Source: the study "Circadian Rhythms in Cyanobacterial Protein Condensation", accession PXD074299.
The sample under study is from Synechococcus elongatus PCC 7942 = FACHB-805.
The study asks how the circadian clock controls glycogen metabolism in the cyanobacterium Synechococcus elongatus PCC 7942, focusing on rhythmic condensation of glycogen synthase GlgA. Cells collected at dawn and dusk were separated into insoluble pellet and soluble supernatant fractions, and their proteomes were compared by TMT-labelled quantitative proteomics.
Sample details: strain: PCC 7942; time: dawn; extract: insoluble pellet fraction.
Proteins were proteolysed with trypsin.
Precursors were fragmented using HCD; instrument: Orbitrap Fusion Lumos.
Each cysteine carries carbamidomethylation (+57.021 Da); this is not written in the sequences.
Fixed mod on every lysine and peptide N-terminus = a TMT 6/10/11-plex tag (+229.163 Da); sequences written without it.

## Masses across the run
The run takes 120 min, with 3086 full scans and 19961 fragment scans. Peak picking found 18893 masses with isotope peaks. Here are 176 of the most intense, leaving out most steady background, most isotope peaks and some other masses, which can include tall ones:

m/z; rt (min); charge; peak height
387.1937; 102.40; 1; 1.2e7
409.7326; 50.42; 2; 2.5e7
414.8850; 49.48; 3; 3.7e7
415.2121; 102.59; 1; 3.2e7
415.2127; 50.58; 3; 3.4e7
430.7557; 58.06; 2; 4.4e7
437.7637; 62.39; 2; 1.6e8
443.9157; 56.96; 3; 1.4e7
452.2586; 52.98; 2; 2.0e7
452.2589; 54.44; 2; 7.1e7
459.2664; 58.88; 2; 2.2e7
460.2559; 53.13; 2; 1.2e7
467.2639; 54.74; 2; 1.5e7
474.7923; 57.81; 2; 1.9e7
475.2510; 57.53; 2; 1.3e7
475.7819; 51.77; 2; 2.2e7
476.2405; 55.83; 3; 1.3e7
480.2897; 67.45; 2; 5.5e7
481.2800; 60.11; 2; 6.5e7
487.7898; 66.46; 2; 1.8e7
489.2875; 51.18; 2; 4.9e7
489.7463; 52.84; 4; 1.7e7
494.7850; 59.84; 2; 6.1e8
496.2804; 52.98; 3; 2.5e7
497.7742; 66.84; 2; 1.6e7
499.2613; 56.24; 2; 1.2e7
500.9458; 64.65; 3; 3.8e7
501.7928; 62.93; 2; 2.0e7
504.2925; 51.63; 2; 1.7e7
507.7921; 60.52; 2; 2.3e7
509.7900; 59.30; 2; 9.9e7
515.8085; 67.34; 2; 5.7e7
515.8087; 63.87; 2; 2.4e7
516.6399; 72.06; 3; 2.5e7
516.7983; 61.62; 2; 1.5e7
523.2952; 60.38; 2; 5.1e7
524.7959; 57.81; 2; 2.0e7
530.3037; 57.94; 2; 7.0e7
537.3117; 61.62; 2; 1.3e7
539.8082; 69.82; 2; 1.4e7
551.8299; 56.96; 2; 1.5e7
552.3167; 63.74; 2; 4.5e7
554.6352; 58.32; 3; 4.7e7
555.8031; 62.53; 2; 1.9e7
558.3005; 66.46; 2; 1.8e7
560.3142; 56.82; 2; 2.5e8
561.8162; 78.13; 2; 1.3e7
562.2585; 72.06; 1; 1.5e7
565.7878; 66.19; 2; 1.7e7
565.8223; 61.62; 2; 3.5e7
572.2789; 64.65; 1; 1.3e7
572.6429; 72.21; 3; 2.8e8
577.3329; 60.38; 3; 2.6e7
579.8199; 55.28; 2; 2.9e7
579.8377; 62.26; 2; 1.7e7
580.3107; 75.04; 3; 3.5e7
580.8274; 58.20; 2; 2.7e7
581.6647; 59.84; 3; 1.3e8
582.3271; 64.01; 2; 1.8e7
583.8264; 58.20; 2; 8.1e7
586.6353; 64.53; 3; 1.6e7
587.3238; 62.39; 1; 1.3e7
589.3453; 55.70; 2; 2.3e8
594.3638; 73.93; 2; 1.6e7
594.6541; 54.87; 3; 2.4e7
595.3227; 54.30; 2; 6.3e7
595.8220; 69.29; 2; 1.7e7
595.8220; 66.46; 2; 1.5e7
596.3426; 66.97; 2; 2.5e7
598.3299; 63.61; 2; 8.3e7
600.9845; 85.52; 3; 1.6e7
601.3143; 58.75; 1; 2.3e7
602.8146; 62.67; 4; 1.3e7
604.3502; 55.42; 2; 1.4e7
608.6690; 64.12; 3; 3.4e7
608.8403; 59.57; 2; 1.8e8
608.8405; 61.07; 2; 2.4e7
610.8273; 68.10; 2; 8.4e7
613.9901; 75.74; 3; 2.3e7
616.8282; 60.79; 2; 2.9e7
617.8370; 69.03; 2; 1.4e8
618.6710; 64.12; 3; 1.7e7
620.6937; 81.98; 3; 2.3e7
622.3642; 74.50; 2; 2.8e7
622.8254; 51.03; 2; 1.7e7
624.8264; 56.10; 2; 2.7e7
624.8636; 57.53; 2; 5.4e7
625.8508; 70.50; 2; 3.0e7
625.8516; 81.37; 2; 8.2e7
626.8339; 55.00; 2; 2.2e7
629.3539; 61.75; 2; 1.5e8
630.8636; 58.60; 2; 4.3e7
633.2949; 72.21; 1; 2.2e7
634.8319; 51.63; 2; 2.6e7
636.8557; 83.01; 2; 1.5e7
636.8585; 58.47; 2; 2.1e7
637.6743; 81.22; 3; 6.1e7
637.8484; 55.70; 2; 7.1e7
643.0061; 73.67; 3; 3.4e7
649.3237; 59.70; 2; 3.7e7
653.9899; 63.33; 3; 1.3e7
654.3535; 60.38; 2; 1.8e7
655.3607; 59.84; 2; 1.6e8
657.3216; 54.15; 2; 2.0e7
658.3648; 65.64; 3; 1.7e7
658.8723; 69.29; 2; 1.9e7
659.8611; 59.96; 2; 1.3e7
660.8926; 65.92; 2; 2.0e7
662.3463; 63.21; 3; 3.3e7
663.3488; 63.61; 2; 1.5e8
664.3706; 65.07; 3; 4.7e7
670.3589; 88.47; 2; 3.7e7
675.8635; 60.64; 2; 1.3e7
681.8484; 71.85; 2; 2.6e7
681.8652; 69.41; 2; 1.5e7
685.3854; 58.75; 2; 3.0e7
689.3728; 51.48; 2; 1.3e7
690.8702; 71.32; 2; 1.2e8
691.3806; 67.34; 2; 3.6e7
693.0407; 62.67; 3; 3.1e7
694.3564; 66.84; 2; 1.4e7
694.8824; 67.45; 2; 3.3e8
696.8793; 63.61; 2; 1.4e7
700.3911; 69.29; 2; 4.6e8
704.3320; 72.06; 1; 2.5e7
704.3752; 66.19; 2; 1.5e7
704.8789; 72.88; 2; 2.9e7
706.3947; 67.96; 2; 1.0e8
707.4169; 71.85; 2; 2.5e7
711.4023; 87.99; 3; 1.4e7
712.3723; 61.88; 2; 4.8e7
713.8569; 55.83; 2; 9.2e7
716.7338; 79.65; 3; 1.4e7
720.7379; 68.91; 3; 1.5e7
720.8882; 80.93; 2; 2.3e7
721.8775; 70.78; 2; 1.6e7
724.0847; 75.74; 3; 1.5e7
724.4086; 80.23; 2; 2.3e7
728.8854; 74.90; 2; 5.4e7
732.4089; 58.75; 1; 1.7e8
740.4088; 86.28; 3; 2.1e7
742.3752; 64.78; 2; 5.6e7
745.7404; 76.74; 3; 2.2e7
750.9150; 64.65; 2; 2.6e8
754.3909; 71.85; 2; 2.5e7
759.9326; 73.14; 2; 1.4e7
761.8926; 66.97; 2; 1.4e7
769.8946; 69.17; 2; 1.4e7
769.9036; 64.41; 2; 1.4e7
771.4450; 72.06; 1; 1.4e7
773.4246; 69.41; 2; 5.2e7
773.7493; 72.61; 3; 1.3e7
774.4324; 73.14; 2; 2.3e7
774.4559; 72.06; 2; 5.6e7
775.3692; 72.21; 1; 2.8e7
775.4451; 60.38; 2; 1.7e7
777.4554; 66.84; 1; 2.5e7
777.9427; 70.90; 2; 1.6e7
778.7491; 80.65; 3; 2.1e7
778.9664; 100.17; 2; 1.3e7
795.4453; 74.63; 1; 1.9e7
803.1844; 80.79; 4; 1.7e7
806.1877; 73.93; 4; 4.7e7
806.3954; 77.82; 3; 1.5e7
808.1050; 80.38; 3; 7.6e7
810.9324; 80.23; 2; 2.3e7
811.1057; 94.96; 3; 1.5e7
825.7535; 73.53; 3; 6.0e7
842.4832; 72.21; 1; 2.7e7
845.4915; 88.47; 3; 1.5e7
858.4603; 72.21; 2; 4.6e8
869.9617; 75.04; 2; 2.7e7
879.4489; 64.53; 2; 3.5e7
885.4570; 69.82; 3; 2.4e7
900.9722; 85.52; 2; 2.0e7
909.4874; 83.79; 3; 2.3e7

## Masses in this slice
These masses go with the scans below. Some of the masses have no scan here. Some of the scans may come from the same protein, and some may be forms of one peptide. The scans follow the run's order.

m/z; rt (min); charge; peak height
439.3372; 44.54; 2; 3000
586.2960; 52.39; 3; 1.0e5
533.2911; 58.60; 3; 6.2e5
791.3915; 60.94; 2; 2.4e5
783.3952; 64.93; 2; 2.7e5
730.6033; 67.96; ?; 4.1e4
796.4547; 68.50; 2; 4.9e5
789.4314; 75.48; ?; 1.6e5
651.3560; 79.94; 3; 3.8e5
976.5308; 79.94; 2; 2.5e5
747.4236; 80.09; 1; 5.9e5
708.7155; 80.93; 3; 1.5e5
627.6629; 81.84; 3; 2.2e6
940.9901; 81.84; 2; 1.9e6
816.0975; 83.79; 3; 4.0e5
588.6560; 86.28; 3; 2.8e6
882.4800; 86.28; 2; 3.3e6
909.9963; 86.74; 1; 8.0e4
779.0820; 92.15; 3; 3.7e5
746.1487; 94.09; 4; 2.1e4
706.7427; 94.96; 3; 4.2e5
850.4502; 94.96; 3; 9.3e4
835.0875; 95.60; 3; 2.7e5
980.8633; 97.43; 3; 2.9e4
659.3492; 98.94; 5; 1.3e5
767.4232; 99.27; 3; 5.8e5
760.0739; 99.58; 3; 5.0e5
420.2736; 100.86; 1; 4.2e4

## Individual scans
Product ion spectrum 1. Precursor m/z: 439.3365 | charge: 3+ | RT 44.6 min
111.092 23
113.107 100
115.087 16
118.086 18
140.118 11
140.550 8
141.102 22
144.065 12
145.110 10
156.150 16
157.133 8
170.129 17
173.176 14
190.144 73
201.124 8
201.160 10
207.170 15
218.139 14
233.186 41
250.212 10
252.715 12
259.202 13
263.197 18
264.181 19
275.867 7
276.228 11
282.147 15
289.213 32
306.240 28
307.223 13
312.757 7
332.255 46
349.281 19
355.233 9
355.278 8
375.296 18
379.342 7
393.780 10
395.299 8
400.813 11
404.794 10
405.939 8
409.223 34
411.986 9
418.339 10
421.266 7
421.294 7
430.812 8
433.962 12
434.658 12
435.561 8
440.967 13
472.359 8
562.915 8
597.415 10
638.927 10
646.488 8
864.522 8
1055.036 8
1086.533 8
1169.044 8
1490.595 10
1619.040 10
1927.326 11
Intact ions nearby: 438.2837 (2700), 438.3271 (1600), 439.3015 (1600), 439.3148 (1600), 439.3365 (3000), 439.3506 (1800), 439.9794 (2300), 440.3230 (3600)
Putative peptide: not identified

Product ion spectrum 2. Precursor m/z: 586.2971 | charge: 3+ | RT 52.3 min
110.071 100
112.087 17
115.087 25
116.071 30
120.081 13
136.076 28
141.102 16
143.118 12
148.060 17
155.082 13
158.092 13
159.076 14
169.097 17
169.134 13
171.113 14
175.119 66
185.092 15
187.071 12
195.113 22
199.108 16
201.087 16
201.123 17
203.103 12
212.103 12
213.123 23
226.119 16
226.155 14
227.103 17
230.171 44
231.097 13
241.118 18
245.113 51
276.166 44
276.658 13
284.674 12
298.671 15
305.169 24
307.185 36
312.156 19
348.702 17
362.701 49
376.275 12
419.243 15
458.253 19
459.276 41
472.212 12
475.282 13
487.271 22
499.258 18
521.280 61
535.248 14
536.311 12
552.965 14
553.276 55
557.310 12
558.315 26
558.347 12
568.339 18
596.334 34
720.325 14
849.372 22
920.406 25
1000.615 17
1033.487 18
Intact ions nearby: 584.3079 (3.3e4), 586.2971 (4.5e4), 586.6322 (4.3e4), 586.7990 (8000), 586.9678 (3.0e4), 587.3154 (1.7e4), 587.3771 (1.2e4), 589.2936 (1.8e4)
Putative peptide: TAGHQLAEANSGDTR, high
Protein: GTP 3',8-cyclase (moaA, Q56211)
Labelled peaks: [(175.119, "y1"), (276.166, "y2"), (535.248, "y5"), (720.325, "y7"), (849.372, "y8"), (920.406, "y9"), (1033.487, "y10"), (459.276, "b3"), (596.334, "b4"), (298.671, "b4²⁺"), (362.701, "b5²⁺"), (419.243, "b6²⁺"), (158.092, "y1-NH3"), (568.339, "a4"), (110.071, "H immonium"), (112.087, "R-NH3 immonium"), (230.171, "whole tag")]

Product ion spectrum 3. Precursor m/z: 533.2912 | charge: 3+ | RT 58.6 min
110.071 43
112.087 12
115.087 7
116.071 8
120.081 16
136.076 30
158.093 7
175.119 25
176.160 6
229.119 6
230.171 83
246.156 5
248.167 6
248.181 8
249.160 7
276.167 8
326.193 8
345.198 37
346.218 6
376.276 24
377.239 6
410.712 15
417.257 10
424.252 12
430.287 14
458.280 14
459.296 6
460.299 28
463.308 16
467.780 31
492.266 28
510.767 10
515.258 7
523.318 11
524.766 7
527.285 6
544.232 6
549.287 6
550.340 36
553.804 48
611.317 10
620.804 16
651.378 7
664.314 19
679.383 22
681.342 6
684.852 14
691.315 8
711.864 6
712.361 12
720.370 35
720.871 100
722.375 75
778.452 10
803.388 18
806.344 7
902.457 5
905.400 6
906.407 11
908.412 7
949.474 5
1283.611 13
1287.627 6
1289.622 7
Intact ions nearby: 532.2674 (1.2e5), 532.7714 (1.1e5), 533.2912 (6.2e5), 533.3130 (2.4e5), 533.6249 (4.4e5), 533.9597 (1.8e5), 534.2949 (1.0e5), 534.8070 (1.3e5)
Putative peptide: FDGDRVESSK, high
Protein: ANL02 (Synpcc7942_B2656, Q8KUX3)
Labelled peaks: [(376.276, "y1"), (463.308, "y2"), (550.340, "y3"), (679.383, "y4"), (778.452, "y5"), (467.780, "y6²⁺"), (553.804, "y8²⁺"), (611.317, "y9²⁺"), (377.239, "b1"), (492.266, "b2"), (549.287, "b3"), (664.314, "b4"), (410.712, "b5²⁺"), (524.766, "b7²⁺"), (803.388, "b5-NH3"), (902.457, "b6-NH3"), (527.285, "p-H2O³⁺"), (112.087, "R-NH3 immonium"), (120.081, "F immonium"), (230.171, "whole tag")]

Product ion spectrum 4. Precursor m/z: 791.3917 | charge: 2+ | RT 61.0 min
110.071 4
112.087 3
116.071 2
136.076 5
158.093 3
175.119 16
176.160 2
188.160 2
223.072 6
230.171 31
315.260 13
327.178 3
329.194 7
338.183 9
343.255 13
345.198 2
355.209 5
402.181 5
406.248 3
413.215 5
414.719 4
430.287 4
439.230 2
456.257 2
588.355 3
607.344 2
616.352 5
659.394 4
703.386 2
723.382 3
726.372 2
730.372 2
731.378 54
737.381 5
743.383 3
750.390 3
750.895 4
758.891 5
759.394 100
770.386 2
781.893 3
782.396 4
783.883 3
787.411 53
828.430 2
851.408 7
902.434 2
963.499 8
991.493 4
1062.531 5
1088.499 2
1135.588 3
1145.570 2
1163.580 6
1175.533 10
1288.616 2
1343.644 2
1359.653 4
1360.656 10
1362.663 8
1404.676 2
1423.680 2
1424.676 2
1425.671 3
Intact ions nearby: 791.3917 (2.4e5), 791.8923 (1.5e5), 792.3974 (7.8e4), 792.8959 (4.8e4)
Putative peptide: ISGEDPYATPM[+15.9949]R, high
Protein: succinate dehydrogenase (Synpcc7942_0641, Q31QJ6)
Labelled peaks: [(175.119, "y1"), (851.408, "y7"), (343.255, "b1"), (430.287, "b2"), (616.352, "b4"), (731.378, "b5"), (828.430, "b6"), (991.493, "b7"), (1062.531, "b8"), (1163.580, "b9"), (158.093, "y1-NH3"), (355.209, "y3-CH4SO"), (402.181, "y3-NH3"), (456.257, "y4-CH4SO"), (787.411, "y7-CH4SO"), (902.434, "y8-CH4SO"), (1088.499, "y10-CH4SO"), (1175.533, "y11-CH4SO"), (1145.570, "b9-H2O"), (315.260, "a1"), (588.355, "a4"), (703.386, "a5"), (963.499, "a7"), (1135.588, "a9"), (759.394, "p-CH4SO²⁺"), (782.396, "p-H2O²⁺"), (112.087, "R-NH3 immonium"), (136.076, "Y immonium"), (230.171, "whole tag")]

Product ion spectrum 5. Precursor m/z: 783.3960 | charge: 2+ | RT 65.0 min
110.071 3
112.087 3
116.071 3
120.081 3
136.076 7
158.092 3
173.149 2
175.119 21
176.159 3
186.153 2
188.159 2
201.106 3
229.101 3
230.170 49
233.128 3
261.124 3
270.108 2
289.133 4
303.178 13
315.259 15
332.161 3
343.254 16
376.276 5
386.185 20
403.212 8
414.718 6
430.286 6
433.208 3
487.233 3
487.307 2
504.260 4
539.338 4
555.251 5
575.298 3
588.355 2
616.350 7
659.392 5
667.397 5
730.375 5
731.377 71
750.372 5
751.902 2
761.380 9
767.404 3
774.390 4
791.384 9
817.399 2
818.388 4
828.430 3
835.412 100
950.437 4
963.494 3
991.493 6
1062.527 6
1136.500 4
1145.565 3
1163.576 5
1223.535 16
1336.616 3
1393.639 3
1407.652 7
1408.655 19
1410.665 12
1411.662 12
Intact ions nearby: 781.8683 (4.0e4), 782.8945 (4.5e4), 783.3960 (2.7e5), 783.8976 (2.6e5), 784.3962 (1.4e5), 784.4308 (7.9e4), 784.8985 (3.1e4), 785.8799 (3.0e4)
Relative to scan 4, this peptide measures about 15.99 Da lighter. The peaks in common include that scan's b2, b4, b5, b6, b7, b8, b9 and y1. Shifted by that mass: that scan's y7 to 835.412.
Putative peptide: ISGEDPYATPMR, high
Protein: succinate dehydrogenase (Synpcc7942_0641, Q31QJ6)
Labelled peaks: [(175.119, "y1"), (403.212, "y3"), (504.260, "y4"), (575.298, "y5"), (835.412, "y7"), (950.437, "y8"), (1136.500, "y10"), (1223.535, "y11"), (343.254, "b1"), (430.286, "b2"), (487.307, "b3"), (616.350, "b4"), (731.377, "b5"), (828.430, "b6"), (991.493, "b7"), (1062.527, "b8"), (1163.576, "b9"), (158.092, "y1-NH3"), (289.133, "y2-NH3"), (386.185, "y3-NH3"), (487.233, "y4-NH3"), (817.399, "y7-H2O"), (818.388, "y7-NH3"), (1145.565, "b9-H2O"), (315.259, "a1"), (588.355, "a4"), (963.494, "a7"), (774.390, "p-H2O²⁺"), (201.106, "int. PM-CO"), (229.101, "int. PM"), (233.128, "int. PY-CO"), (261.124, "int. PY"), (332.161, "int. PYA"), (433.208, "int. PYAT"), (112.087, "R-NH3 immonium"), (136.076, "Y immonium"), (230.170, "whole tag")]

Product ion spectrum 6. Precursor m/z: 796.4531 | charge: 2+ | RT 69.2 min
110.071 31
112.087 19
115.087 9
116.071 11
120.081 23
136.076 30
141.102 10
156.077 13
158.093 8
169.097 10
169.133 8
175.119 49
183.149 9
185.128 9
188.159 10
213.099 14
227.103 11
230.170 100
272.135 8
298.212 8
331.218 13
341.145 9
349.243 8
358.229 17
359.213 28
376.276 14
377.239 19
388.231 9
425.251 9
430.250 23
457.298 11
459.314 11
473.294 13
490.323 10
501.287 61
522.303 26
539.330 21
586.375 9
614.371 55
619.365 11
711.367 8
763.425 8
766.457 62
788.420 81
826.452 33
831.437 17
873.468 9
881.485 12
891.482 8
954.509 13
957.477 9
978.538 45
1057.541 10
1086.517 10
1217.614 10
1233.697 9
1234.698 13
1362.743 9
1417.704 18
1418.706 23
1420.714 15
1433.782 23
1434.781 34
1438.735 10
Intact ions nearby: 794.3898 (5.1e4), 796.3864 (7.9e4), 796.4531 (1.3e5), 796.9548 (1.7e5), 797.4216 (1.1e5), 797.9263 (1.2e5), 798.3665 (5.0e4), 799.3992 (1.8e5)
Putative peptide: EAALPN[+0.9840]QVPGPLR, high
Protein: Glutathione S-transferase (Synpcc7942_0788, Q31Q49)
Labelled peaks: [(175.119, "y1"), (539.330, "y5"), (766.457, "y7"), (881.485, "y8"), (978.538, "y9"), (1233.697, "y12"), (359.213, "b1"), (430.250, "b2"), (501.287, "b3"), (614.371, "b4"), (826.452, "b6"), (954.509, "b7"), (158.093, "y1-NH3"), (425.251, "y4-NH3"), (522.303, "y5-NH3"), (331.218, "a1"), (473.294, "a3"), (586.375, "a4"), (341.145, "int. PN[+0.9840]Q"), (112.087, "R-NH3 immonium"), (230.170, "whole tag"), (1234.698, "y12 M+1")]

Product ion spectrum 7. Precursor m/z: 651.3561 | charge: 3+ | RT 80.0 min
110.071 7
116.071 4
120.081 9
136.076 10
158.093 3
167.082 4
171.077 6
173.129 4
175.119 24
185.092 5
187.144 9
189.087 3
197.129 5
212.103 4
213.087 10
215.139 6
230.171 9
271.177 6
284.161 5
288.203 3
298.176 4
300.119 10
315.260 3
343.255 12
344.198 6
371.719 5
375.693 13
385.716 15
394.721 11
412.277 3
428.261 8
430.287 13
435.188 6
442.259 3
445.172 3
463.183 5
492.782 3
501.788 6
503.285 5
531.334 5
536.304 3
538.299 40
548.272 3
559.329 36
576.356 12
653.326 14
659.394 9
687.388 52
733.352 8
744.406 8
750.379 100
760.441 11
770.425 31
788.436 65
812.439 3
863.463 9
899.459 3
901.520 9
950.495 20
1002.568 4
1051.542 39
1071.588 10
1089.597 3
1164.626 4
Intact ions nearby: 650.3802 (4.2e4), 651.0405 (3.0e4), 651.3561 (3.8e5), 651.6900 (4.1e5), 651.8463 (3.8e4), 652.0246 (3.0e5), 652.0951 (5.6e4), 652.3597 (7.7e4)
Putative peptide: LSEQTITSLPDSYLR, high
Protein: CheW protein (Synpcc7942_0860, Q31PX9)
Labelled peaks: [(175.119, "y1"), (288.203, "y2"), (538.299, "y4"), (653.326, "y5"), (750.379, "y6"), (375.693, "y6²⁺"), (863.463, "y7"), (950.495, "y8"), (1051.542, "y9"), (1164.626, "y10"), (343.255, "b1"), (430.287, "b2"), (559.329, "b3"), (687.388, "b4"), (788.436, "b5"), (901.520, "b6"), (1002.568, "b7"), (1089.597, "b8"), (158.093, "y1-NH3"), (271.177, "y2-NH3"), (733.352, "y6-NH3"), (412.277, "b2-H2O"), (770.425, "b5-H2O"), (1071.588, "b8-H2O"), (315.260, "a1"), (531.334, "a3"), (659.394, "a4"), (760.441, "a5"), (171.077, "int. TS-H2O"), (185.092, "int. PD-CO"), (187.144, "int. TI-CO"), (189.087, "int. TS"), (197.129, "int. TI-H2O"), (213.087, "int. PD"), (215.139, "int. TI"), (298.176, "int. SLP"), (300.119, "int. PDS"), (463.183, "int. PDSY"), (136.076, "Y immonium"), (230.171, "whole tag")]

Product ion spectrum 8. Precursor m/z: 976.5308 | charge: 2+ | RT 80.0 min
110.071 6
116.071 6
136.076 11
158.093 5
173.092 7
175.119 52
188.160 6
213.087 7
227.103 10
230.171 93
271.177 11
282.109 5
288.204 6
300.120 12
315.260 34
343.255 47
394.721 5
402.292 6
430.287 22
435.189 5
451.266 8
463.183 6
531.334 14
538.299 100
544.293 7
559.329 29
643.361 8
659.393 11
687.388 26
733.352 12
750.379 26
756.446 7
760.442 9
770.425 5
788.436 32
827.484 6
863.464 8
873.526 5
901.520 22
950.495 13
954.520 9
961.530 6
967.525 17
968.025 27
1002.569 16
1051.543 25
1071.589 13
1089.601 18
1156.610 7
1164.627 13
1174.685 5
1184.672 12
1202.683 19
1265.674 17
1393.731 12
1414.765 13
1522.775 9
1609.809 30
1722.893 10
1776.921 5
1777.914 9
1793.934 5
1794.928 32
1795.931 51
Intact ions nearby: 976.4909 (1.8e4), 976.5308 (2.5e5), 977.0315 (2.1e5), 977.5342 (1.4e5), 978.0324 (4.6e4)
Same neutral mass as scan 7, in a different charge state and at about the same time. Recurring here: scan 7's y1, y2, y4, y6, y7, y8, y9 and y10.
Putative peptide: LSEQTITSLPDSYLR, high
Protein: CheW protein (Synpcc7942_0860, Q31PX9)
Labelled peaks: [(175.119, "y1"), (288.204, "y2"), (451.266, "y3"), (538.299, "y4"), (750.379, "y6"), (863.464, "y7"), (950.495, "y8"), (1051.543, "y9"), (1164.627, "y10"), (1265.674, "y11"), (1393.731, "y12"), (1522.775, "y13"), (1609.809, "y14"), (343.255, "b1"), (430.287, "b2"), (559.329, "b3"), (687.388, "b4"), (788.436, "b5"), (901.520, "b6"), (1002.569, "b7"), (1089.601, "b8"), (1202.683, "b9"), (1414.765, "b11"), (158.093, "y1-NH3"), (271.177, "y2-NH3"), (733.352, "y6-NH3"), (770.425, "b5-H2O"), (1071.589, "b8-H2O"), (1184.672, "b9-H2O"), (315.260, "a1"), (402.292, "a2"), (531.334, "a3"), (659.393, "a4"), (760.442, "a5"), (873.526, "a6"), (1174.685, "a9"), (967.525, "p-H2O²⁺"), (968.025, "p-NH3²⁺"), (213.087, "int. PD"), (282.109, "int. PDS-H2O"), (300.120, "int. PDS"), (463.183, "int. PDSY"), (136.076, "Y immonium"), (230.171, "whole tag")]

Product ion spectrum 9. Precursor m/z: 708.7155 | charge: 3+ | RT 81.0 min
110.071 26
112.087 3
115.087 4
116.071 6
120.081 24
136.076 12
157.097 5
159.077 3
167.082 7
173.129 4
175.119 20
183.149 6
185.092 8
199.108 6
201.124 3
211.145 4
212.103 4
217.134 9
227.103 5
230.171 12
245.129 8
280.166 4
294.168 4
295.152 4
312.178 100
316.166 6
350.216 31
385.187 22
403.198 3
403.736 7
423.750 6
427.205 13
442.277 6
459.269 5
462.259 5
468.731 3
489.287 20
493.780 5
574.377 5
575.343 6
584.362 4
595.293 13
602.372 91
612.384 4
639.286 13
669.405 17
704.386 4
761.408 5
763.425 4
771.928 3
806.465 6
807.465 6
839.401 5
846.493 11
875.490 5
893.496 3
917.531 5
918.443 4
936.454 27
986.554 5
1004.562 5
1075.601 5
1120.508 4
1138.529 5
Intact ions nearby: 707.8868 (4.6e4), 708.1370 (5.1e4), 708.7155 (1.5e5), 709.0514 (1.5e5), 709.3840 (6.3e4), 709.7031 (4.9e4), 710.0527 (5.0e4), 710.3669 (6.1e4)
Putative peptide: SATLPFASALPSLPDN[+0.9840]HR, high
Protein: Ribose-phosphate pyrophosphokinase (prs, Q59988)
Labelled peaks: [(175.119, "y1"), (312.178, "y2"), (427.205, "y3"), (639.286, "y5"), (839.401, "y7"), (936.454, "y8"), (468.731, "y8²⁺"), (489.287, "b3"), (602.372, "b4"), (846.493, "b6"), (917.531, "b7"), (1004.562, "b8"), (1075.601, "b9"), (294.168, "y2-H2O"), (295.152, "y2-NH3"), (918.443, "y8-H2O"), (584.362, "b4-H2O"), (986.554, "b8-H2O"), (574.377, "a4"), (157.097, "int. PS-CO"), (159.077, "int. AS"), (167.082, "int. PS-H2O"), (173.129, "int. SL-CO"), (183.149, "int. LP-CO"), (185.092, "int. PS"), (201.124, "int. SL"), (211.145, "int. LP"), (217.134, "int. PF-CO"), (245.129, "int. PF"), (316.166, "int. PFA"), (403.198, "int. PFAS"), (110.071, "H immonium"), (112.087, "R-NH3 immonium"), (120.081, "F immonium"), (230.171, "whole tag")]

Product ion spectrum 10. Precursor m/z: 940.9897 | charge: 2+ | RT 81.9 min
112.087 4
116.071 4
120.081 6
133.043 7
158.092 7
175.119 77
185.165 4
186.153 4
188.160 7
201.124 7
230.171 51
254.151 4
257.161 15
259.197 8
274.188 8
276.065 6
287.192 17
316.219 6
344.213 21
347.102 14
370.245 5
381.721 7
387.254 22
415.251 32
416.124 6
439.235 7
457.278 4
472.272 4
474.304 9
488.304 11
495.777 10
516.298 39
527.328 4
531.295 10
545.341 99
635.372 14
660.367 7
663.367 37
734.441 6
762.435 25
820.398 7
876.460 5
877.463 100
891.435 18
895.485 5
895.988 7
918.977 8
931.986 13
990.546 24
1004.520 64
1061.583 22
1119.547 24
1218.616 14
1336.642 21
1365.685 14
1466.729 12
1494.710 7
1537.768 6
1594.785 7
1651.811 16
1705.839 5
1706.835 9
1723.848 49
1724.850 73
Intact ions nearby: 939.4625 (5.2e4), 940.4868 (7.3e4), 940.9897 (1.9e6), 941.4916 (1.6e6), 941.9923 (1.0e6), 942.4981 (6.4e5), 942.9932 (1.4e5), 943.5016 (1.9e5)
Putative peptide: GGATFVDIACDASLVR, high
Protein: DUF561 domain-containing protein (Synpcc7942_1137, Q31P52)
Labelled peaks: [(175.119, "y1"), (274.188, "y2"), (474.304, "y4"), (545.341, "y5"), (660.367, "y6"), (820.398, "y7"), (891.435, "y8"), (1004.520, "y9"), (1119.547, "y10"), (1218.616, "y11"), (1365.685, "y12"), (1466.729, "y13"), (1537.768, "y14"), (1594.785, "y15"), (287.192, "b1"), (344.213, "b2"), (415.251, "b3"), (516.298, "b4"), (663.367, "b5"), (762.435, "b6"), (877.463, "b7"), (990.546, "b8"), (1061.583, "b9"), (1336.642, "b11"), (1494.710, "b13"), (158.092, "y1-NH3"), (257.161, "y2-NH3"), (370.245, "y3-NH3"), (457.278, "y4-NH3"), (527.328, "y5-H2O"), (259.197, "a1"), (316.219, "a2"), (387.254, "a3"), (488.304, "a4"), (635.372, "a5"), (734.441, "a6"), (931.986, "p-H2O²⁺"), (201.124, "int. SL"), (276.065, "int. CD"), (347.102, "int. ACD"), (112.087, "R-NH3 immonium"), (120.081, "F immonium"), (133.043, "C(cam) immonium"), (230.171, "whole tag")]

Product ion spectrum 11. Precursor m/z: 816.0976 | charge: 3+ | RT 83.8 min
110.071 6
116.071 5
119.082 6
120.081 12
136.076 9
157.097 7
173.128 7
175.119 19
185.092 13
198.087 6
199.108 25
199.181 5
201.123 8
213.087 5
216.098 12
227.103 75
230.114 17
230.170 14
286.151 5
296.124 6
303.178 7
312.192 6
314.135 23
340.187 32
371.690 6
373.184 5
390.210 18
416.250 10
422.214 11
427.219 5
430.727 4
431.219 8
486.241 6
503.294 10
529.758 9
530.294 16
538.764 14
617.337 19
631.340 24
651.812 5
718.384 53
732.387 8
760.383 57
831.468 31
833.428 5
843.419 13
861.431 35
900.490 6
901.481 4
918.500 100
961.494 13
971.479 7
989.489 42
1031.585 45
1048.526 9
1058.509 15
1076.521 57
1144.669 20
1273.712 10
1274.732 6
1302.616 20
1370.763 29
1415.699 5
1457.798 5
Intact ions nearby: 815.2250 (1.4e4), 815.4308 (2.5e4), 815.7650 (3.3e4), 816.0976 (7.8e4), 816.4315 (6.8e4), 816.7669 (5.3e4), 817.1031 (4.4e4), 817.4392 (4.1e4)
Putative peptide: WNTETQSPELLSLTNLSQR, high
Protein: DnaK protein-like (Synpcc7942_0111, Q31S26)
Labelled peaks: [(175.119, "y1"), (303.178, "y2"), (390.210, "y3"), (503.294, "y4"), (617.337, "y5"), (718.384, "y6"), (831.468, "y7"), (918.500, "y8"), (1031.585, "y9"), (1144.669, "y10"), (1273.712, "y11"), (1370.763, "y12"), (1457.798, "y13"), (416.250, "b1"), (530.294, "b2"), (631.340, "b3"), (760.383, "b4"), (861.431, "b5"), (989.489, "b6"), (1076.521, "b7"), (1302.616, "b9"), (1415.699, "b10"), (286.151, "y2-NH3"), (373.184, "y3-NH3"), (900.490, "y8-H2O"), (901.481, "y8-NH3"), (843.419, "b5-H2O"), (971.479, "b6-H2O"), (1058.509, "b7-H2O"), (732.387, "a4"), (833.428, "a5"), (961.494, "a6"), (1048.526, "a7"), (157.097, "int. SP-CO"), (173.128, "int. LS-CO"), (185.092, "int. SP"), (198.087, "int. NT-H2O"), (199.108, "int. PE-CO"), (201.123, "int. LS"), (216.098, "int. NT"), (227.103, "int. PE"), (230.114, "int. TQ"), (296.124, "int. SPE-H2O"), (314.135, "int. SPE"), (340.187, "int. PEL"), (427.219, "int. SPEL"), (230.170, "whole tag"), (1274.732, "y11 M+1")]

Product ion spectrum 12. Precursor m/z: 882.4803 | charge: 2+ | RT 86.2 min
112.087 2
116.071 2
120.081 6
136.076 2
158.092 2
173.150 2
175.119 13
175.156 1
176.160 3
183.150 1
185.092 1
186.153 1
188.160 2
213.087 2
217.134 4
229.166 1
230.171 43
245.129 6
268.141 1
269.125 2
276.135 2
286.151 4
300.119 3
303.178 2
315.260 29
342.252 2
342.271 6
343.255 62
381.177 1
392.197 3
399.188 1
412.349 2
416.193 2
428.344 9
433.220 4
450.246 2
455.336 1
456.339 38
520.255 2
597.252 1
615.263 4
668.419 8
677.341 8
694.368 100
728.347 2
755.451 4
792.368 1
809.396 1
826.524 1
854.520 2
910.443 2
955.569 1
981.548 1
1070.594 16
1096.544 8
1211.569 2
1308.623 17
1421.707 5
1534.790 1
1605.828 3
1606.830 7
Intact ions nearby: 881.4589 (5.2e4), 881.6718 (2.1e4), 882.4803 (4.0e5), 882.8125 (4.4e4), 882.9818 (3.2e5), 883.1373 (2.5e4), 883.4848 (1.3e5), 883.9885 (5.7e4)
Putative peptide: IIPDSVTDPFFQR, high
Protein: arsenite-transporting ATPase (Synpcc7942_1259, Q31NT0)
Labelled peaks: [(175.119, "y1"), (303.178, "y2"), (450.246, "y3"), (694.368, "y5"), (809.396, "y6"), (910.443, "y7"), (1096.544, "y9"), (1211.569, "y10"), (1308.623, "y11"), (1421.707, "y12"), (343.255, "b1"), (456.339, "b2"), (668.419, "b4"), (755.451, "b5"), (854.520, "b6"), (955.569, "b7"), (1070.594, "b8"), (158.092, "y1-NH3"), (286.151, "y2-NH3"), (433.220, "y3-NH3"), (677.341, "y5-NH3"), (792.368, "y6-NH3"), (315.260, "a1"), (428.344, "a2"), (826.524, "a6"), (185.092, "int. PD-CO"), (213.087, "int. PD"), (217.134, "int. PF-CO"), (245.129, "int. PF"), (276.135, "int. FQ"), (300.119, "int. PDS"), (392.197, "int. PFF"), (399.188, "int. PDSV"), (520.255, "int. PFFQ"), (615.263, "int. PDSVTD"), (112.087, "R-NH3 immonium"), (120.081, "F immonium"), (230.171, "whole tag")]

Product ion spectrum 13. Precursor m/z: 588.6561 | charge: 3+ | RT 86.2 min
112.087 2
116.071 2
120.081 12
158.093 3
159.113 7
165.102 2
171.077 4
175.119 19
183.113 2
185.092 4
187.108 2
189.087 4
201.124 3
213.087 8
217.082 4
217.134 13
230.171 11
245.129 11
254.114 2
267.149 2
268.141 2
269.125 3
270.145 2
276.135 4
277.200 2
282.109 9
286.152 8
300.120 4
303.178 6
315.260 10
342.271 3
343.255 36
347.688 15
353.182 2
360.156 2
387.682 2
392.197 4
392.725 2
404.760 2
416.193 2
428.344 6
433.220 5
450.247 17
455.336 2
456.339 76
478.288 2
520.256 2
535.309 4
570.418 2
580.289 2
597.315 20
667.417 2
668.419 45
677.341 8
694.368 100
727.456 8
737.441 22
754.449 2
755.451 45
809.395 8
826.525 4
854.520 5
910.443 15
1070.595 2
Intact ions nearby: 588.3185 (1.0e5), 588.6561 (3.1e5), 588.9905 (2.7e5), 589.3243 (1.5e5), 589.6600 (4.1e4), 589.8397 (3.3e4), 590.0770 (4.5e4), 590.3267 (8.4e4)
The same neutral mass as scan 12, in a different charge state and at about the same time. Shared peaks include scan 12's b6, b8, y1, y2, y3, y5, y6 and y7.
Putative peptide: IIPDSVTDPFFQR, high
Protein: arsenite-transporting ATPase (Synpcc7942_1259, Q31NT0)
Labelled peaks: [(175.119, "y1"), (303.178, "y2"), (450.247, "y3"), (597.315, "y4"), (694.368, "y5"), (347.688, "y5²⁺"), (809.395, "y6"), (910.443, "y7"), (343.255, "b1"), (456.339, "b2"), (668.419, "b4"), (755.451, "b5"), (854.520, "b6"), (1070.595, "b8"), (158.093, "y1-NH3"), (286.152, "y2-NH3"), (433.220, "y3-NH3"), (580.289, "y4-NH3"), (677.341, "y5-NH3"), (737.441, "b5-H2O"), (315.260, "a1"), (428.344, "a2"), (727.456, "a5"), (826.525, "a6"), (159.113, "int. SV-CO"), (183.113, "int. VT-H2O"), (185.092, "int. PD-CO"), (187.108, "int. SV"), (189.087, "int. TD-CO"), (201.124, "int. VT"), (213.087, "int. PD"), (217.082, "int. TD"), (217.134, "int. PF-CO"), (245.129, "int. PF"), (276.135, "int. FQ"), (282.109, "int. PDS-H2O"), (300.120, "int. PDS"), (360.156, "int. DPF"), (392.197, "int. PFF"), (520.256, "int. PFFQ"), (112.087, "R-NH3 immonium"), (120.081, "F immonium"), (230.171, "whole tag")]

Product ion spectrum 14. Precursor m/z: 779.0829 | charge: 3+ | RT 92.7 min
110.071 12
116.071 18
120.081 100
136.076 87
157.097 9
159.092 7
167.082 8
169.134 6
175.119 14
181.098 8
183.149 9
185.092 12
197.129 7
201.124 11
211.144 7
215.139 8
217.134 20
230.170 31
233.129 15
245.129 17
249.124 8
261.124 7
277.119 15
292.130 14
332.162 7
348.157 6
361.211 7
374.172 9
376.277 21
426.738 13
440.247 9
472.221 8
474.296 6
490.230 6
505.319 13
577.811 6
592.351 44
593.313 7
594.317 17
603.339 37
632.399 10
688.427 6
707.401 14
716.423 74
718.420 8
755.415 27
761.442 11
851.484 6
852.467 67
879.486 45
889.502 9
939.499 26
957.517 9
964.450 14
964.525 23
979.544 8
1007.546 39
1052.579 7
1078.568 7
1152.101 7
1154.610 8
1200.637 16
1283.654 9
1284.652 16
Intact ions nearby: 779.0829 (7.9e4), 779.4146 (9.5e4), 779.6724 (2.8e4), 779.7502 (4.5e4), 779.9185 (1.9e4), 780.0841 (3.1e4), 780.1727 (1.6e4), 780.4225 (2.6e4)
Putative peptide: MLELYQFELSPYSEK, high
Protein: Glutathione S-transferase (Synpcc7942_0788, Q31Q49)
Labelled peaks: [(376.277, "y1"), (505.319, "y2"), (592.351, "y3"), (755.415, "y4"), (852.467, "y5"), (426.738, "y5²⁺"), (939.499, "y6"), (1052.579, "y7"), (361.211, "b1"), (474.296, "b2"), (603.339, "b3"), (716.423, "b4"), (879.486, "b5"), (1007.546, "b6"), (1154.610, "b7"), (1283.654, "b8"), (688.427, "a4"), (851.484, "a5"), (979.544, "a6"), (157.097, "int. SP-CO"), (167.082, "int. SP-H2O"), (185.092, "int. SP"), (201.124, "int. LS"), (233.129, "int. PY-CO"), (249.124, "int. FE-CO"), (261.124, "int. PY"), (277.119, "int. FE"), (292.130, "int. YQ"), (348.157, "int. SPY"), (120.081, "F immonium"), (136.076, "Y immonium"), (230.170, "whole tag")]

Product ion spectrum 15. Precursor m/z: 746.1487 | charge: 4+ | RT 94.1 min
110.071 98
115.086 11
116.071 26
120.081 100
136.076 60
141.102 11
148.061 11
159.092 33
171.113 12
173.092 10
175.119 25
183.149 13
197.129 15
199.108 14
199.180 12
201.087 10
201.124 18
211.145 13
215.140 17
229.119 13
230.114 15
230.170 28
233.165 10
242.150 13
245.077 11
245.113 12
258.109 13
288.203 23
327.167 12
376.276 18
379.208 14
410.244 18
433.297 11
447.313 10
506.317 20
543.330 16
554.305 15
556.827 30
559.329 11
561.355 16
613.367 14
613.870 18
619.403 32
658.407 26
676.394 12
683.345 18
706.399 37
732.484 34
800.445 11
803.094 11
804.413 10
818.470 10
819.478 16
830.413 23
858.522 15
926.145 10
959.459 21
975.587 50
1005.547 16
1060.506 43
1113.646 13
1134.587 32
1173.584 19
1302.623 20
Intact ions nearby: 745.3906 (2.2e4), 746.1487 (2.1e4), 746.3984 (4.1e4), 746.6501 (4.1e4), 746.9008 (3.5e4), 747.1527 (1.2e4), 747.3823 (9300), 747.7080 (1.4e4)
Putative peptide: YLLIWGHLPTQQELTEFEHEIR, high
Protein: Citrate synthase (Synpcc7942_0612, Q31QM5)
Labelled peaks: [(175.119, "y1"), (288.203, "y2"), (554.305, "y4"), (683.345, "y5"), (830.413, "y6"), (959.459, "y7"), (1060.506, "y8"), (1173.584, "y9"), (1302.623, "y10"), (506.317, "b2"), (619.403, "b3"), (732.484, "b4"), (975.587, "b6"), (556.827, "b7²⁺"), (613.367, "b8²⁺"), (171.113, "int. PT-CO"), (183.149, "int. LP-CO"), (197.129, "int. LT-H2O"), (199.108, "int. PT"), (211.145, "int. LP"), (215.140, "int. LT"), (230.114, "int. TQ"), (258.109, "int. QE"), (327.167, "int. PTQ"), (110.071, "H immonium"), (120.081, "F immonium"), (136.076, "Y immonium"), (159.092, "W immonium"), (230.170, "whole tag"), (613.870, "b8²⁺ M+1")]

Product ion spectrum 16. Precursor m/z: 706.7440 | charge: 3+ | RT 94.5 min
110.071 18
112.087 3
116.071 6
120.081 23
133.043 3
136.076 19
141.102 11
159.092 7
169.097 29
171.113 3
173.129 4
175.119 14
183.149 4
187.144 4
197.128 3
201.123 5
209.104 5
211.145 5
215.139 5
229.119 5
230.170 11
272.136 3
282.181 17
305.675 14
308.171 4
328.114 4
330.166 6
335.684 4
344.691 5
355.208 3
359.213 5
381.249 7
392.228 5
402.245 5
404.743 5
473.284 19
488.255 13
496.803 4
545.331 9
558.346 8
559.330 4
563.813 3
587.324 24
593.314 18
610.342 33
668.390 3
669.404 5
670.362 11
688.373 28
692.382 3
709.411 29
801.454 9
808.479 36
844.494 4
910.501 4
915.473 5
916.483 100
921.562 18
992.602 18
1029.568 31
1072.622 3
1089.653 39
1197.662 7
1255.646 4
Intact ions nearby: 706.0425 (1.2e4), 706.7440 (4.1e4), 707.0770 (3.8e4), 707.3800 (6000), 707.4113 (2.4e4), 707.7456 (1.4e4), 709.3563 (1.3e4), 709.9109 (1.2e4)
Putative peptide: EEVTLDLPAIVVHALNR, high
Protein: Uncharacterized protein (Synpcc7942_1924, Q31LW5)
Labelled peaks: [(175.119, "y1"), (402.245, "y3"), (473.284, "y4"), (610.342, "y5"), (305.675, "y5²⁺"), (709.411, "y6"), (355.208, "y6²⁺"), (808.479, "y7"), (404.743, "y7²⁺"), (921.562, "y8"), (992.602, "y9"), (496.803, "y9²⁺"), (1089.653, "y10"), (545.331, "y10²⁺"), (359.213, "b1"), (488.255, "b2"), (587.324, "b3"), (688.373, "b4"), (801.454, "b5"), (916.483, "b6"), (1029.568, "b7"), (1197.662, "b9"), (272.136, "y2-NH3"), (593.314, "y5-NH3"), (692.382, "y6-NH3"), (1072.622, "y10-NH3"), (670.362, "b4-H2O"), (559.330, "a3"), (141.102, "int. PA-CO"), (169.097, "int. PA"), (173.129, "int. VT-CO"), (183.149, "int. LP-CO"), (187.144, "int. TL-CO"), (197.128, "int. TL-H2O"), (201.123, "int. VT"), (209.104, "int. HA"), (211.145, "int. LP"), (215.139, "int. TL"), (229.119, "int. EV"), (282.181, "int. LPA"), (308.171, "int. VHA"), (330.166, "int. EVT"), (381.249, "int. PAIV"), (110.071, "H immonium"), (112.087, "R-NH3 immonium"), (230.170, "whole tag")]

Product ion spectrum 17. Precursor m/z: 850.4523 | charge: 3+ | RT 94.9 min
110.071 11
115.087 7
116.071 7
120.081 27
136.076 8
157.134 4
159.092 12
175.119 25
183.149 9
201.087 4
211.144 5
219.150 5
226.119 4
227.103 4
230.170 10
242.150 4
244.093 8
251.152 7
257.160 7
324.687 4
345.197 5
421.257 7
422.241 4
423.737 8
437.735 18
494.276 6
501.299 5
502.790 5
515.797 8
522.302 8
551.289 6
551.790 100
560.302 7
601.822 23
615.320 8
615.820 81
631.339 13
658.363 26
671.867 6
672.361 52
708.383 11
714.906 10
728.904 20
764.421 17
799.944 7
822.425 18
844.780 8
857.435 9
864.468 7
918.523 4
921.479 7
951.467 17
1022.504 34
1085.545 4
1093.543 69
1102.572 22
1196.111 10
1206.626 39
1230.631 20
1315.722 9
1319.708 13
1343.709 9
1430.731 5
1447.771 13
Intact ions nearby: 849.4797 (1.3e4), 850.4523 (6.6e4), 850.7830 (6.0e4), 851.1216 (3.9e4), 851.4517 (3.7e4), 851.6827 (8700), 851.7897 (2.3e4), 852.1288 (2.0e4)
Putative peptide: DRFPELDQLIAAENWTFVR, high
Protein: Photosystem II protein PsbQ (Synpcc7942_1678, Q31ML1)
Labelled peaks: [(175.119, "y1"), (421.257, "y3"), (522.302, "y4"), (708.383, "y5"), (822.425, "y6"), (951.467, "y7"), (1022.504, "y8"), (1093.543, "y9"), (1206.626, "y10"), (1319.708, "y11"), (1447.771, "y12"), (345.197, "b1"), (501.299, "b2"), (251.152, "b2²⁺"), (324.687, "b3²⁺"), (437.735, "b5²⁺"), (494.276, "b6²⁺"), (1102.572, "b7"), (551.790, "b7²⁺"), (1230.631, "b8"), (615.820, "b8²⁺"), (1343.709, "b9"), (672.361, "b9²⁺"), (728.904, "b10²⁺"), (764.421, "b11²⁺"), (799.944, "b12²⁺"), (864.468, "b13²⁺"), (921.479, "b14²⁺"), (257.160, "y2-NH3"), (1430.731, "y12-NH3"), (242.150, "b2-H2O²⁺"), (631.339, "b3-NH3"), (857.435, "b5-NH3"), (1085.545, "b7-NH3"), (1315.722, "a9"), (844.780, "p-NH3³⁺"), (201.087, "int. AE"), (227.103, "int. PE"), (244.093, "int. DQ"), (120.081, "F immonium"), (159.092, "W immonium"), (230.170, "whole tag")]

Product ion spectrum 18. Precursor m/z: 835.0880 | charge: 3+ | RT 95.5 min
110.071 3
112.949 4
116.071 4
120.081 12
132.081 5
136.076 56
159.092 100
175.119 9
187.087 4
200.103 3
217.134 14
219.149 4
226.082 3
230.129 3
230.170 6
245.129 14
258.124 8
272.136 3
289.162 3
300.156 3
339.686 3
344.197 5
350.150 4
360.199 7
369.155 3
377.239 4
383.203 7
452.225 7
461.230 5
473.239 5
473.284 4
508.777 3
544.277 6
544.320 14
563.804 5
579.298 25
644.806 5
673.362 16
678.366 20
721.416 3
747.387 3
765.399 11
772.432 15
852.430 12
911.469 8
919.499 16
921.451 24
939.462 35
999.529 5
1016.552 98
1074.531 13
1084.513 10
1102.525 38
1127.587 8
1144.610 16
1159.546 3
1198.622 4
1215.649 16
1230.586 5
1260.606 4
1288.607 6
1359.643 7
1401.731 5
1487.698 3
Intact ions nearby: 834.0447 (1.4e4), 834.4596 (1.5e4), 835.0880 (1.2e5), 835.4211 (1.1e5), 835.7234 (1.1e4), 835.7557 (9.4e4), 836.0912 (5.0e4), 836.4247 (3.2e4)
Putative peptide: FSDVSSSYWAQPFVEALANR, high
Protein: SLH domain-containing protein (sek0027, Q8GMR4)
Labelled peaks: [(175.119, "y1"), (289.162, "y2"), (360.199, "y3"), (473.284, "y4"), (544.320, "y5"), (673.362, "y6"), (772.432, "y7"), (919.499, "y8"), (1016.552, "y9"), (508.777, "y9²⁺"), (1144.610, "y10"), (1215.649, "y11"), (1401.731, "y12"), (377.239, "b1"), (579.298, "b3"), (678.366, "b4"), (765.399, "b5"), (852.430, "b6"), (939.462, "b7"), (1102.525, "b8"), (1288.607, "b9"), (1359.643, "b10"), (1487.698, "b11"), (272.136, "y2-NH3"), (999.529, "y9-NH3"), (1127.587, "y10-NH3"), (563.804, "y10-H2O²⁺"), (1198.622, "y11-NH3"), (747.387, "b5-H2O"), (921.451, "b7-H2O"), (1084.513, "b8-H2O"), (911.469, "a7"), (1074.531, "a8"), (1260.606, "a9"), (200.103, "int. AQ"), (217.134, "int. PF-CO"), (230.129, "int. WA-CO"), (245.129, "int. PF"), (258.124, "int. WA"), (300.156, "int. VEA"), (344.197, "int. PFV"), (350.150, "int. YW"), (473.239, "int. PFVE"), (544.277, "int. PFVEA"), (120.081, "F immonium"), (136.076, "Y immonium"), (159.092, "W immonium"), (230.170, "whole tag")]

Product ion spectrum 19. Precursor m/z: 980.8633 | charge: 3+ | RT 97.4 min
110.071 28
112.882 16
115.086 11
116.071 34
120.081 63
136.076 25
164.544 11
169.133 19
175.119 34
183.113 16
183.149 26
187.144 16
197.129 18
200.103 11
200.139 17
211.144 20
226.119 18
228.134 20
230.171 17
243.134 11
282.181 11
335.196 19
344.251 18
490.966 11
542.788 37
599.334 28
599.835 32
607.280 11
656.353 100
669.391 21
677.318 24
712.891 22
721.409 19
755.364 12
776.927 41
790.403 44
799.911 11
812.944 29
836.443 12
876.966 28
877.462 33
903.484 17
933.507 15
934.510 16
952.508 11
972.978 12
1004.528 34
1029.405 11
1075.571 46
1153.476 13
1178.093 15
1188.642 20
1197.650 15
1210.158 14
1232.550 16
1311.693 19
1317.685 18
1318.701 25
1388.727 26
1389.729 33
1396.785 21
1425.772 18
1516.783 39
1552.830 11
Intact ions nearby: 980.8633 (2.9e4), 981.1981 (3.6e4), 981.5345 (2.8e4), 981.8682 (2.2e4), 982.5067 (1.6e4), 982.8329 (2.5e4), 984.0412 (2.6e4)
Putative peptide: RPADWQTLNIQAELATILTQASDR, high
Protein: Adenosylcobinamide kinase (Synpcc7942_0990, Q31PJ9)
Labelled peaks: [(175.119, "y1"), (677.318, "y6"), (790.403, "y7"), (903.484, "y8"), (1004.528, "y9"), (1075.571, "y10"), (1188.642, "y11"), (1317.685, "y12"), (1388.727, "y13"), (1516.783, "y14"), (669.391, "b4"), (335.196, "b4²⁺"), (542.788, "b7²⁺"), (1197.650, "b8"), (599.334, "b8²⁺"), (1311.693, "b9"), (656.353, "b9²⁺"), (712.891, "b10²⁺"), (1552.830, "b11"), (776.927, "b11²⁺"), (876.966, "b13²⁺"), (933.507, "b14²⁺"), (200.103, "int. QA"), (200.139, "int. LN-CO"), (228.134, "int. LN"), (243.134, "int. EL"), (230.171, "whole tag"), (599.835, "b8²⁺ M+1"), (877.462, "b13²⁺ M+1"), (1318.701, "y12 M+1"), (1389.729, "y13 M+1")]

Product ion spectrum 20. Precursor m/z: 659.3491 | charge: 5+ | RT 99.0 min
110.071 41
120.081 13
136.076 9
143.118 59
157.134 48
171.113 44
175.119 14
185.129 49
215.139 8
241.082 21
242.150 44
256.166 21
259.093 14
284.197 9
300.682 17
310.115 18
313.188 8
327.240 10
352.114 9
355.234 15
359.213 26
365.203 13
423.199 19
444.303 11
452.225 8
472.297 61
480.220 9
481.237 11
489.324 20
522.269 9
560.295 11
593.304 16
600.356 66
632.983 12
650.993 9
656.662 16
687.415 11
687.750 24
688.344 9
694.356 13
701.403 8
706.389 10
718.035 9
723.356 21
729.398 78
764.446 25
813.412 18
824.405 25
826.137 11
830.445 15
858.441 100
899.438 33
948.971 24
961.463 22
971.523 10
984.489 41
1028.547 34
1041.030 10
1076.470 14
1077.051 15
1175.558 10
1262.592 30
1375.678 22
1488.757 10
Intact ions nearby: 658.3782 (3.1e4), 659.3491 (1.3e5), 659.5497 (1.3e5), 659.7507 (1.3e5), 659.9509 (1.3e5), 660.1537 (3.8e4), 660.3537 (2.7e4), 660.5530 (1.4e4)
Putative peptide: EIQEELGIAIAVGDHLISVDHTYTHFR, high
Protein: Adenine DNA glycosylase (Synpcc7942_0673, Q31QG4)
Labelled peaks: [(175.119, "y1"), (560.295, "y4"), (723.356, "y5"), (824.405, "y6"), (961.463, "y7"), (481.237, "y7²⁺"), (1175.558, "y9"), (1262.592, "y10"), (1375.678, "y11"), (688.344, "y11²⁺"), (1488.757, "y12"), (813.412, "y13²⁺"), (899.438, "y15²⁺"), (948.971, "y16²⁺"), (632.983, "y16³⁺"), (984.489, "y17²⁺"), (656.662, "y17³⁺"), (1041.030, "y18²⁺"), (694.356, "y18³⁺"), (718.035, "y19³⁺"), (359.213, "b1"), (472.297, "b2"), (600.356, "b3"), (729.398, "b4"), (858.441, "b5"), (971.523, "b6"), (1028.547, "b7"), (444.303, "a2"), (701.403, "a4"), (830.445, "a5"), (143.118, "int. LG-CO"), (157.134, "int. IA-CO"), (171.113, "int. LG"), (185.129, "int. IA"), (241.082, "int. EE-H2O"), (242.150, "int. IQ"), (256.166, "int. AIA"), (259.093, "int. EE"), (284.197, "int. LGI"), (310.115, "int. GDH"), (355.234, "int. LGIA"), (423.199, "int. GDHL"), (110.071, "H immonium"), (120.081, "F immonium"), (136.076, "Y immonium")]

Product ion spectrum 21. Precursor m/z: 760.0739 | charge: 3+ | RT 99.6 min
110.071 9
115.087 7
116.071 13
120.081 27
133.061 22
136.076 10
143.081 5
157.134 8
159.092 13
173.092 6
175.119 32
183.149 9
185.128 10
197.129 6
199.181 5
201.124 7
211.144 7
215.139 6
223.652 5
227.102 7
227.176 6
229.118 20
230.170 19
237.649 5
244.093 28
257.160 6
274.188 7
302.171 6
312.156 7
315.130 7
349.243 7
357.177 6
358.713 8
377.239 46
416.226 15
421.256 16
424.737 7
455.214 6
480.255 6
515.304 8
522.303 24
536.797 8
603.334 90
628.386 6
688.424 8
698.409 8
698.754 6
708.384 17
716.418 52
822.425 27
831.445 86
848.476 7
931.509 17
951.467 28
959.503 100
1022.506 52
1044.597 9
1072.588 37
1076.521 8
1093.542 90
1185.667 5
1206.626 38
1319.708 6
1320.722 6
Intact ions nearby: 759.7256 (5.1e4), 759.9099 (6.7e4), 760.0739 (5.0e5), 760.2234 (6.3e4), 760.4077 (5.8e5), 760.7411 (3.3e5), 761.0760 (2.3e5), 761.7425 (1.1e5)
Compared with scan 17, this peptide measures about 271.14 Da lighter. Recurring here: that scan's y4, y5, y6, y7, y8, y9, y10 and y11. Moved by the same mass: that scan's b7 to 831.445 (b5 here), b8 to 959.503 (b6 here), b9 to 1072.588 (b7 here).
Putative peptide: FPELDQLIAAENWTFVR, high
Protein: Photosystem II protein PsbQ (Synpcc7942_1678, Q31ML1)
Labelled peaks: [(175.119, "y1"), (274.188, "y2"), (421.256, "y3"), (522.303, "y4"), (708.384, "y5"), (822.425, "y6"), (951.467, "y7"), (1022.506, "y8"), (1093.542, "y9"), (1206.626, "y10"), (1319.708, "y11"), (377.239, "b1"), (603.334, "b3"), (716.418, "b4"), (831.445, "b5"), (959.503, "b6"), (1072.588, "b7"), (1185.667, "b8"), (257.160, "y2-NH3"), (1076.521, "y9-NH3"), (698.409, "b4-H2O"), (349.243, "a1"), (688.424, "a4"), (931.509, "a6"), (1044.597, "a7"), (115.087, "int. AA-CO"), (143.081, "int. AA"), (157.134, "int. IA-CO"), (185.128, "int. IA"), (199.181, "int. LI-CO"), (201.124, "int. LD-CO"), (227.102, "int. PE"), (227.176, "int. LI"), (229.118, "int. LD"), (244.093, "int. DQ"), (315.130, "int. AEN"), (357.177, "int. LDQ"), (455.214, "int. PELD"), (120.081, "F immonium"), (159.092, "W immonium"), (230.170, "whole tag"), (1320.722, "y11 M+1")]

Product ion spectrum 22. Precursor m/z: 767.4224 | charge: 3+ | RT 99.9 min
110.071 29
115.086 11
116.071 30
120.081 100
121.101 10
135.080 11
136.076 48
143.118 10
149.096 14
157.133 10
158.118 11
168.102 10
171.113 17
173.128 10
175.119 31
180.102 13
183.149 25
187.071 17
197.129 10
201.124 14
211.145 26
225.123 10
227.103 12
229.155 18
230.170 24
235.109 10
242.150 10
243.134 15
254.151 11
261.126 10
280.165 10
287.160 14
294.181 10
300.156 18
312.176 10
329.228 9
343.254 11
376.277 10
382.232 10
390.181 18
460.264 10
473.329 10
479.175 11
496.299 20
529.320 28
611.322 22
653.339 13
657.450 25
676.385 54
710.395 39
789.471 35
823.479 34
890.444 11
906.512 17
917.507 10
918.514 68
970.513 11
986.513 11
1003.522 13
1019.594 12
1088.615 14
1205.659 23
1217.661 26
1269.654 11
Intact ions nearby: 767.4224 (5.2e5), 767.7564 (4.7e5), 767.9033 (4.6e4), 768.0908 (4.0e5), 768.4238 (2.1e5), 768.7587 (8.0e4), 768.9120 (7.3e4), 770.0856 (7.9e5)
Putative peptide: LADFLELGELM[+15.9949]IVDALHR, high
Protein: succinate dehydrogenase (Synpcc7942_0641, Q31QJ6)
Labelled peaks: [(175.119, "y1"), (312.176, "y2"), (496.299, "y4"), (611.322, "y5"), (710.395, "y6"), (823.479, "y7"), (970.513, "y8"), (1269.654, "y11"), (653.339, "y17³⁺"), (343.254, "b1"), (529.320, "b3"), (676.385, "b4"), (789.471, "b5"), (918.514, "b6"), (1088.615, "b8"), (1217.661, "b9"), (906.512, "y8-CH4SO"), (1019.594, "y9-CH4SO"), (1205.659, "y11-CH4SO"), (143.118, "int. LG-CO"), (171.113, "int. LG"), (187.071, "int. AD"), (225.123, "int. LE-H2O"), (243.134, "int. LE"), (261.126, "int. LM[+15.9949]"), (300.156, "int. ELG"), (110.071, "H immonium"), (120.081, "F immonium"), (230.170, "whole tag")]

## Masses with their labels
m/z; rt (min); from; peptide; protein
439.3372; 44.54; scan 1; unlabelled; -
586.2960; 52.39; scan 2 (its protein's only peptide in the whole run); TAGHQLAEANSGDTR; moaA (rests on one peptide)
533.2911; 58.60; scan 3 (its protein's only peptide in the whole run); FDGDRVESSK; ANL02 (Q8KUX3) (rests on one peptide)
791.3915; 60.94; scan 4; ISGEDPYATPM[+15.9949]R; succinate dehydrogenase (Q31QJ6)
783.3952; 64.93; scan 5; ISGEDPYATPMR; succinate dehydrogenase (Q31QJ6)
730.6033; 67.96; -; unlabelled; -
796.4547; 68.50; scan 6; EAALPN[+0.9840]QVPGPLR; Glutathione S-transferase (Q31Q49)
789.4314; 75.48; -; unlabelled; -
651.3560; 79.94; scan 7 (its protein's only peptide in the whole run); LSEQTITSLPDSYLR; CheW protein (Q31PX9) (rests on one peptide)
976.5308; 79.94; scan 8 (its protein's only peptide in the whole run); LSEQTITSLPDSYLR; CheW protein (Q31PX9) (rests on one peptide)
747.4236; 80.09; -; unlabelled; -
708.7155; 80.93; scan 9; SATLPFASALPSLPDN[+0.9840]HR; prs
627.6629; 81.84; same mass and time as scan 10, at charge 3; GGATFVDIACDASLVR; DUF561 domain-containing protein (Q31P52)
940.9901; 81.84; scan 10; GGATFVDIACDASLVR; DUF561 domain-containing protein (Q31P52)
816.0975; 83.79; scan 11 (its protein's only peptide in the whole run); WNTETQSPELLSLTNLSQR; DnaK protein-like (Q31S26) (rests on one peptide)
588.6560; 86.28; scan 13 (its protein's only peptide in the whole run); IIPDSVTDPFFQR; arsenite-transporting ATPase (Q31NT0) (rests on one peptide)
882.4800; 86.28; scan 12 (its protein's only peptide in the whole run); IIPDSVTDPFFQR; arsenite-transporting ATPase (Q31NT0) (rests on one peptide)
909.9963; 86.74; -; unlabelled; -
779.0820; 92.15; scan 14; MLELYQFELSPYSEK; Glutathione S-transferase (Q31Q49)
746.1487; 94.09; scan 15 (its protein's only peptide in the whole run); YLLIWGHLPTQQELTEFEHEIR; Citrate synthase (Q31QM5) (rests on one peptide)
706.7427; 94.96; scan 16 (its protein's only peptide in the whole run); EEVTLDLPAIVVHALNR; Uncharacterized protein (Q31LW5) (rests on one peptide)
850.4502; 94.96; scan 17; DRFPELDQLIAAENWTFVR; Photosystem II protein PsbQ (Q31ML1)
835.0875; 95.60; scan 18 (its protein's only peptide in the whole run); FSDVSSSYWAQPFVEALANR; SLH domain-containing protein (Q8GMR4) (rests on one peptide)
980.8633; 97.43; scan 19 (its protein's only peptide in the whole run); RPADWQTLNIQAELATILTQASDR; Adenosylcobinamide kinase (Q31PJ9) (rests on one peptide)
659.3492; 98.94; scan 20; EIQEELGIAIAVGDHLISVDHTYTHFR; Adenine DNA glycosylase (Q31QG4)
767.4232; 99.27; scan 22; LADFLELGELM[+15.9949]IVDALHR; succinate dehydrogenase (Q31QJ6)
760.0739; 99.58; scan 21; FPELDQLIAAENWTFVR; Photosystem II protein PsbQ (Q31ML1)
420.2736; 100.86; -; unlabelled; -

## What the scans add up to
- Scans 4, 5 and 22: 2 peptides of succinate dehydrogenase (Synpcc7942_0641, Q31QJ6). These scans cover residues 384-395 and 559-576 of its 635 residues.
- Scans 6 and 14: 2 peptides of Glutathione S-transferase (Synpcc7942_0788, Q31Q49). These scans cover residues 1-15 and 121-133 of its 264 residues.
- Scans 17 and 21: 2 peptides of Photosystem II protein PsbQ (Synpcc7942_1678, Q31ML1). These scans cover residues 85-103 of its 180 residues.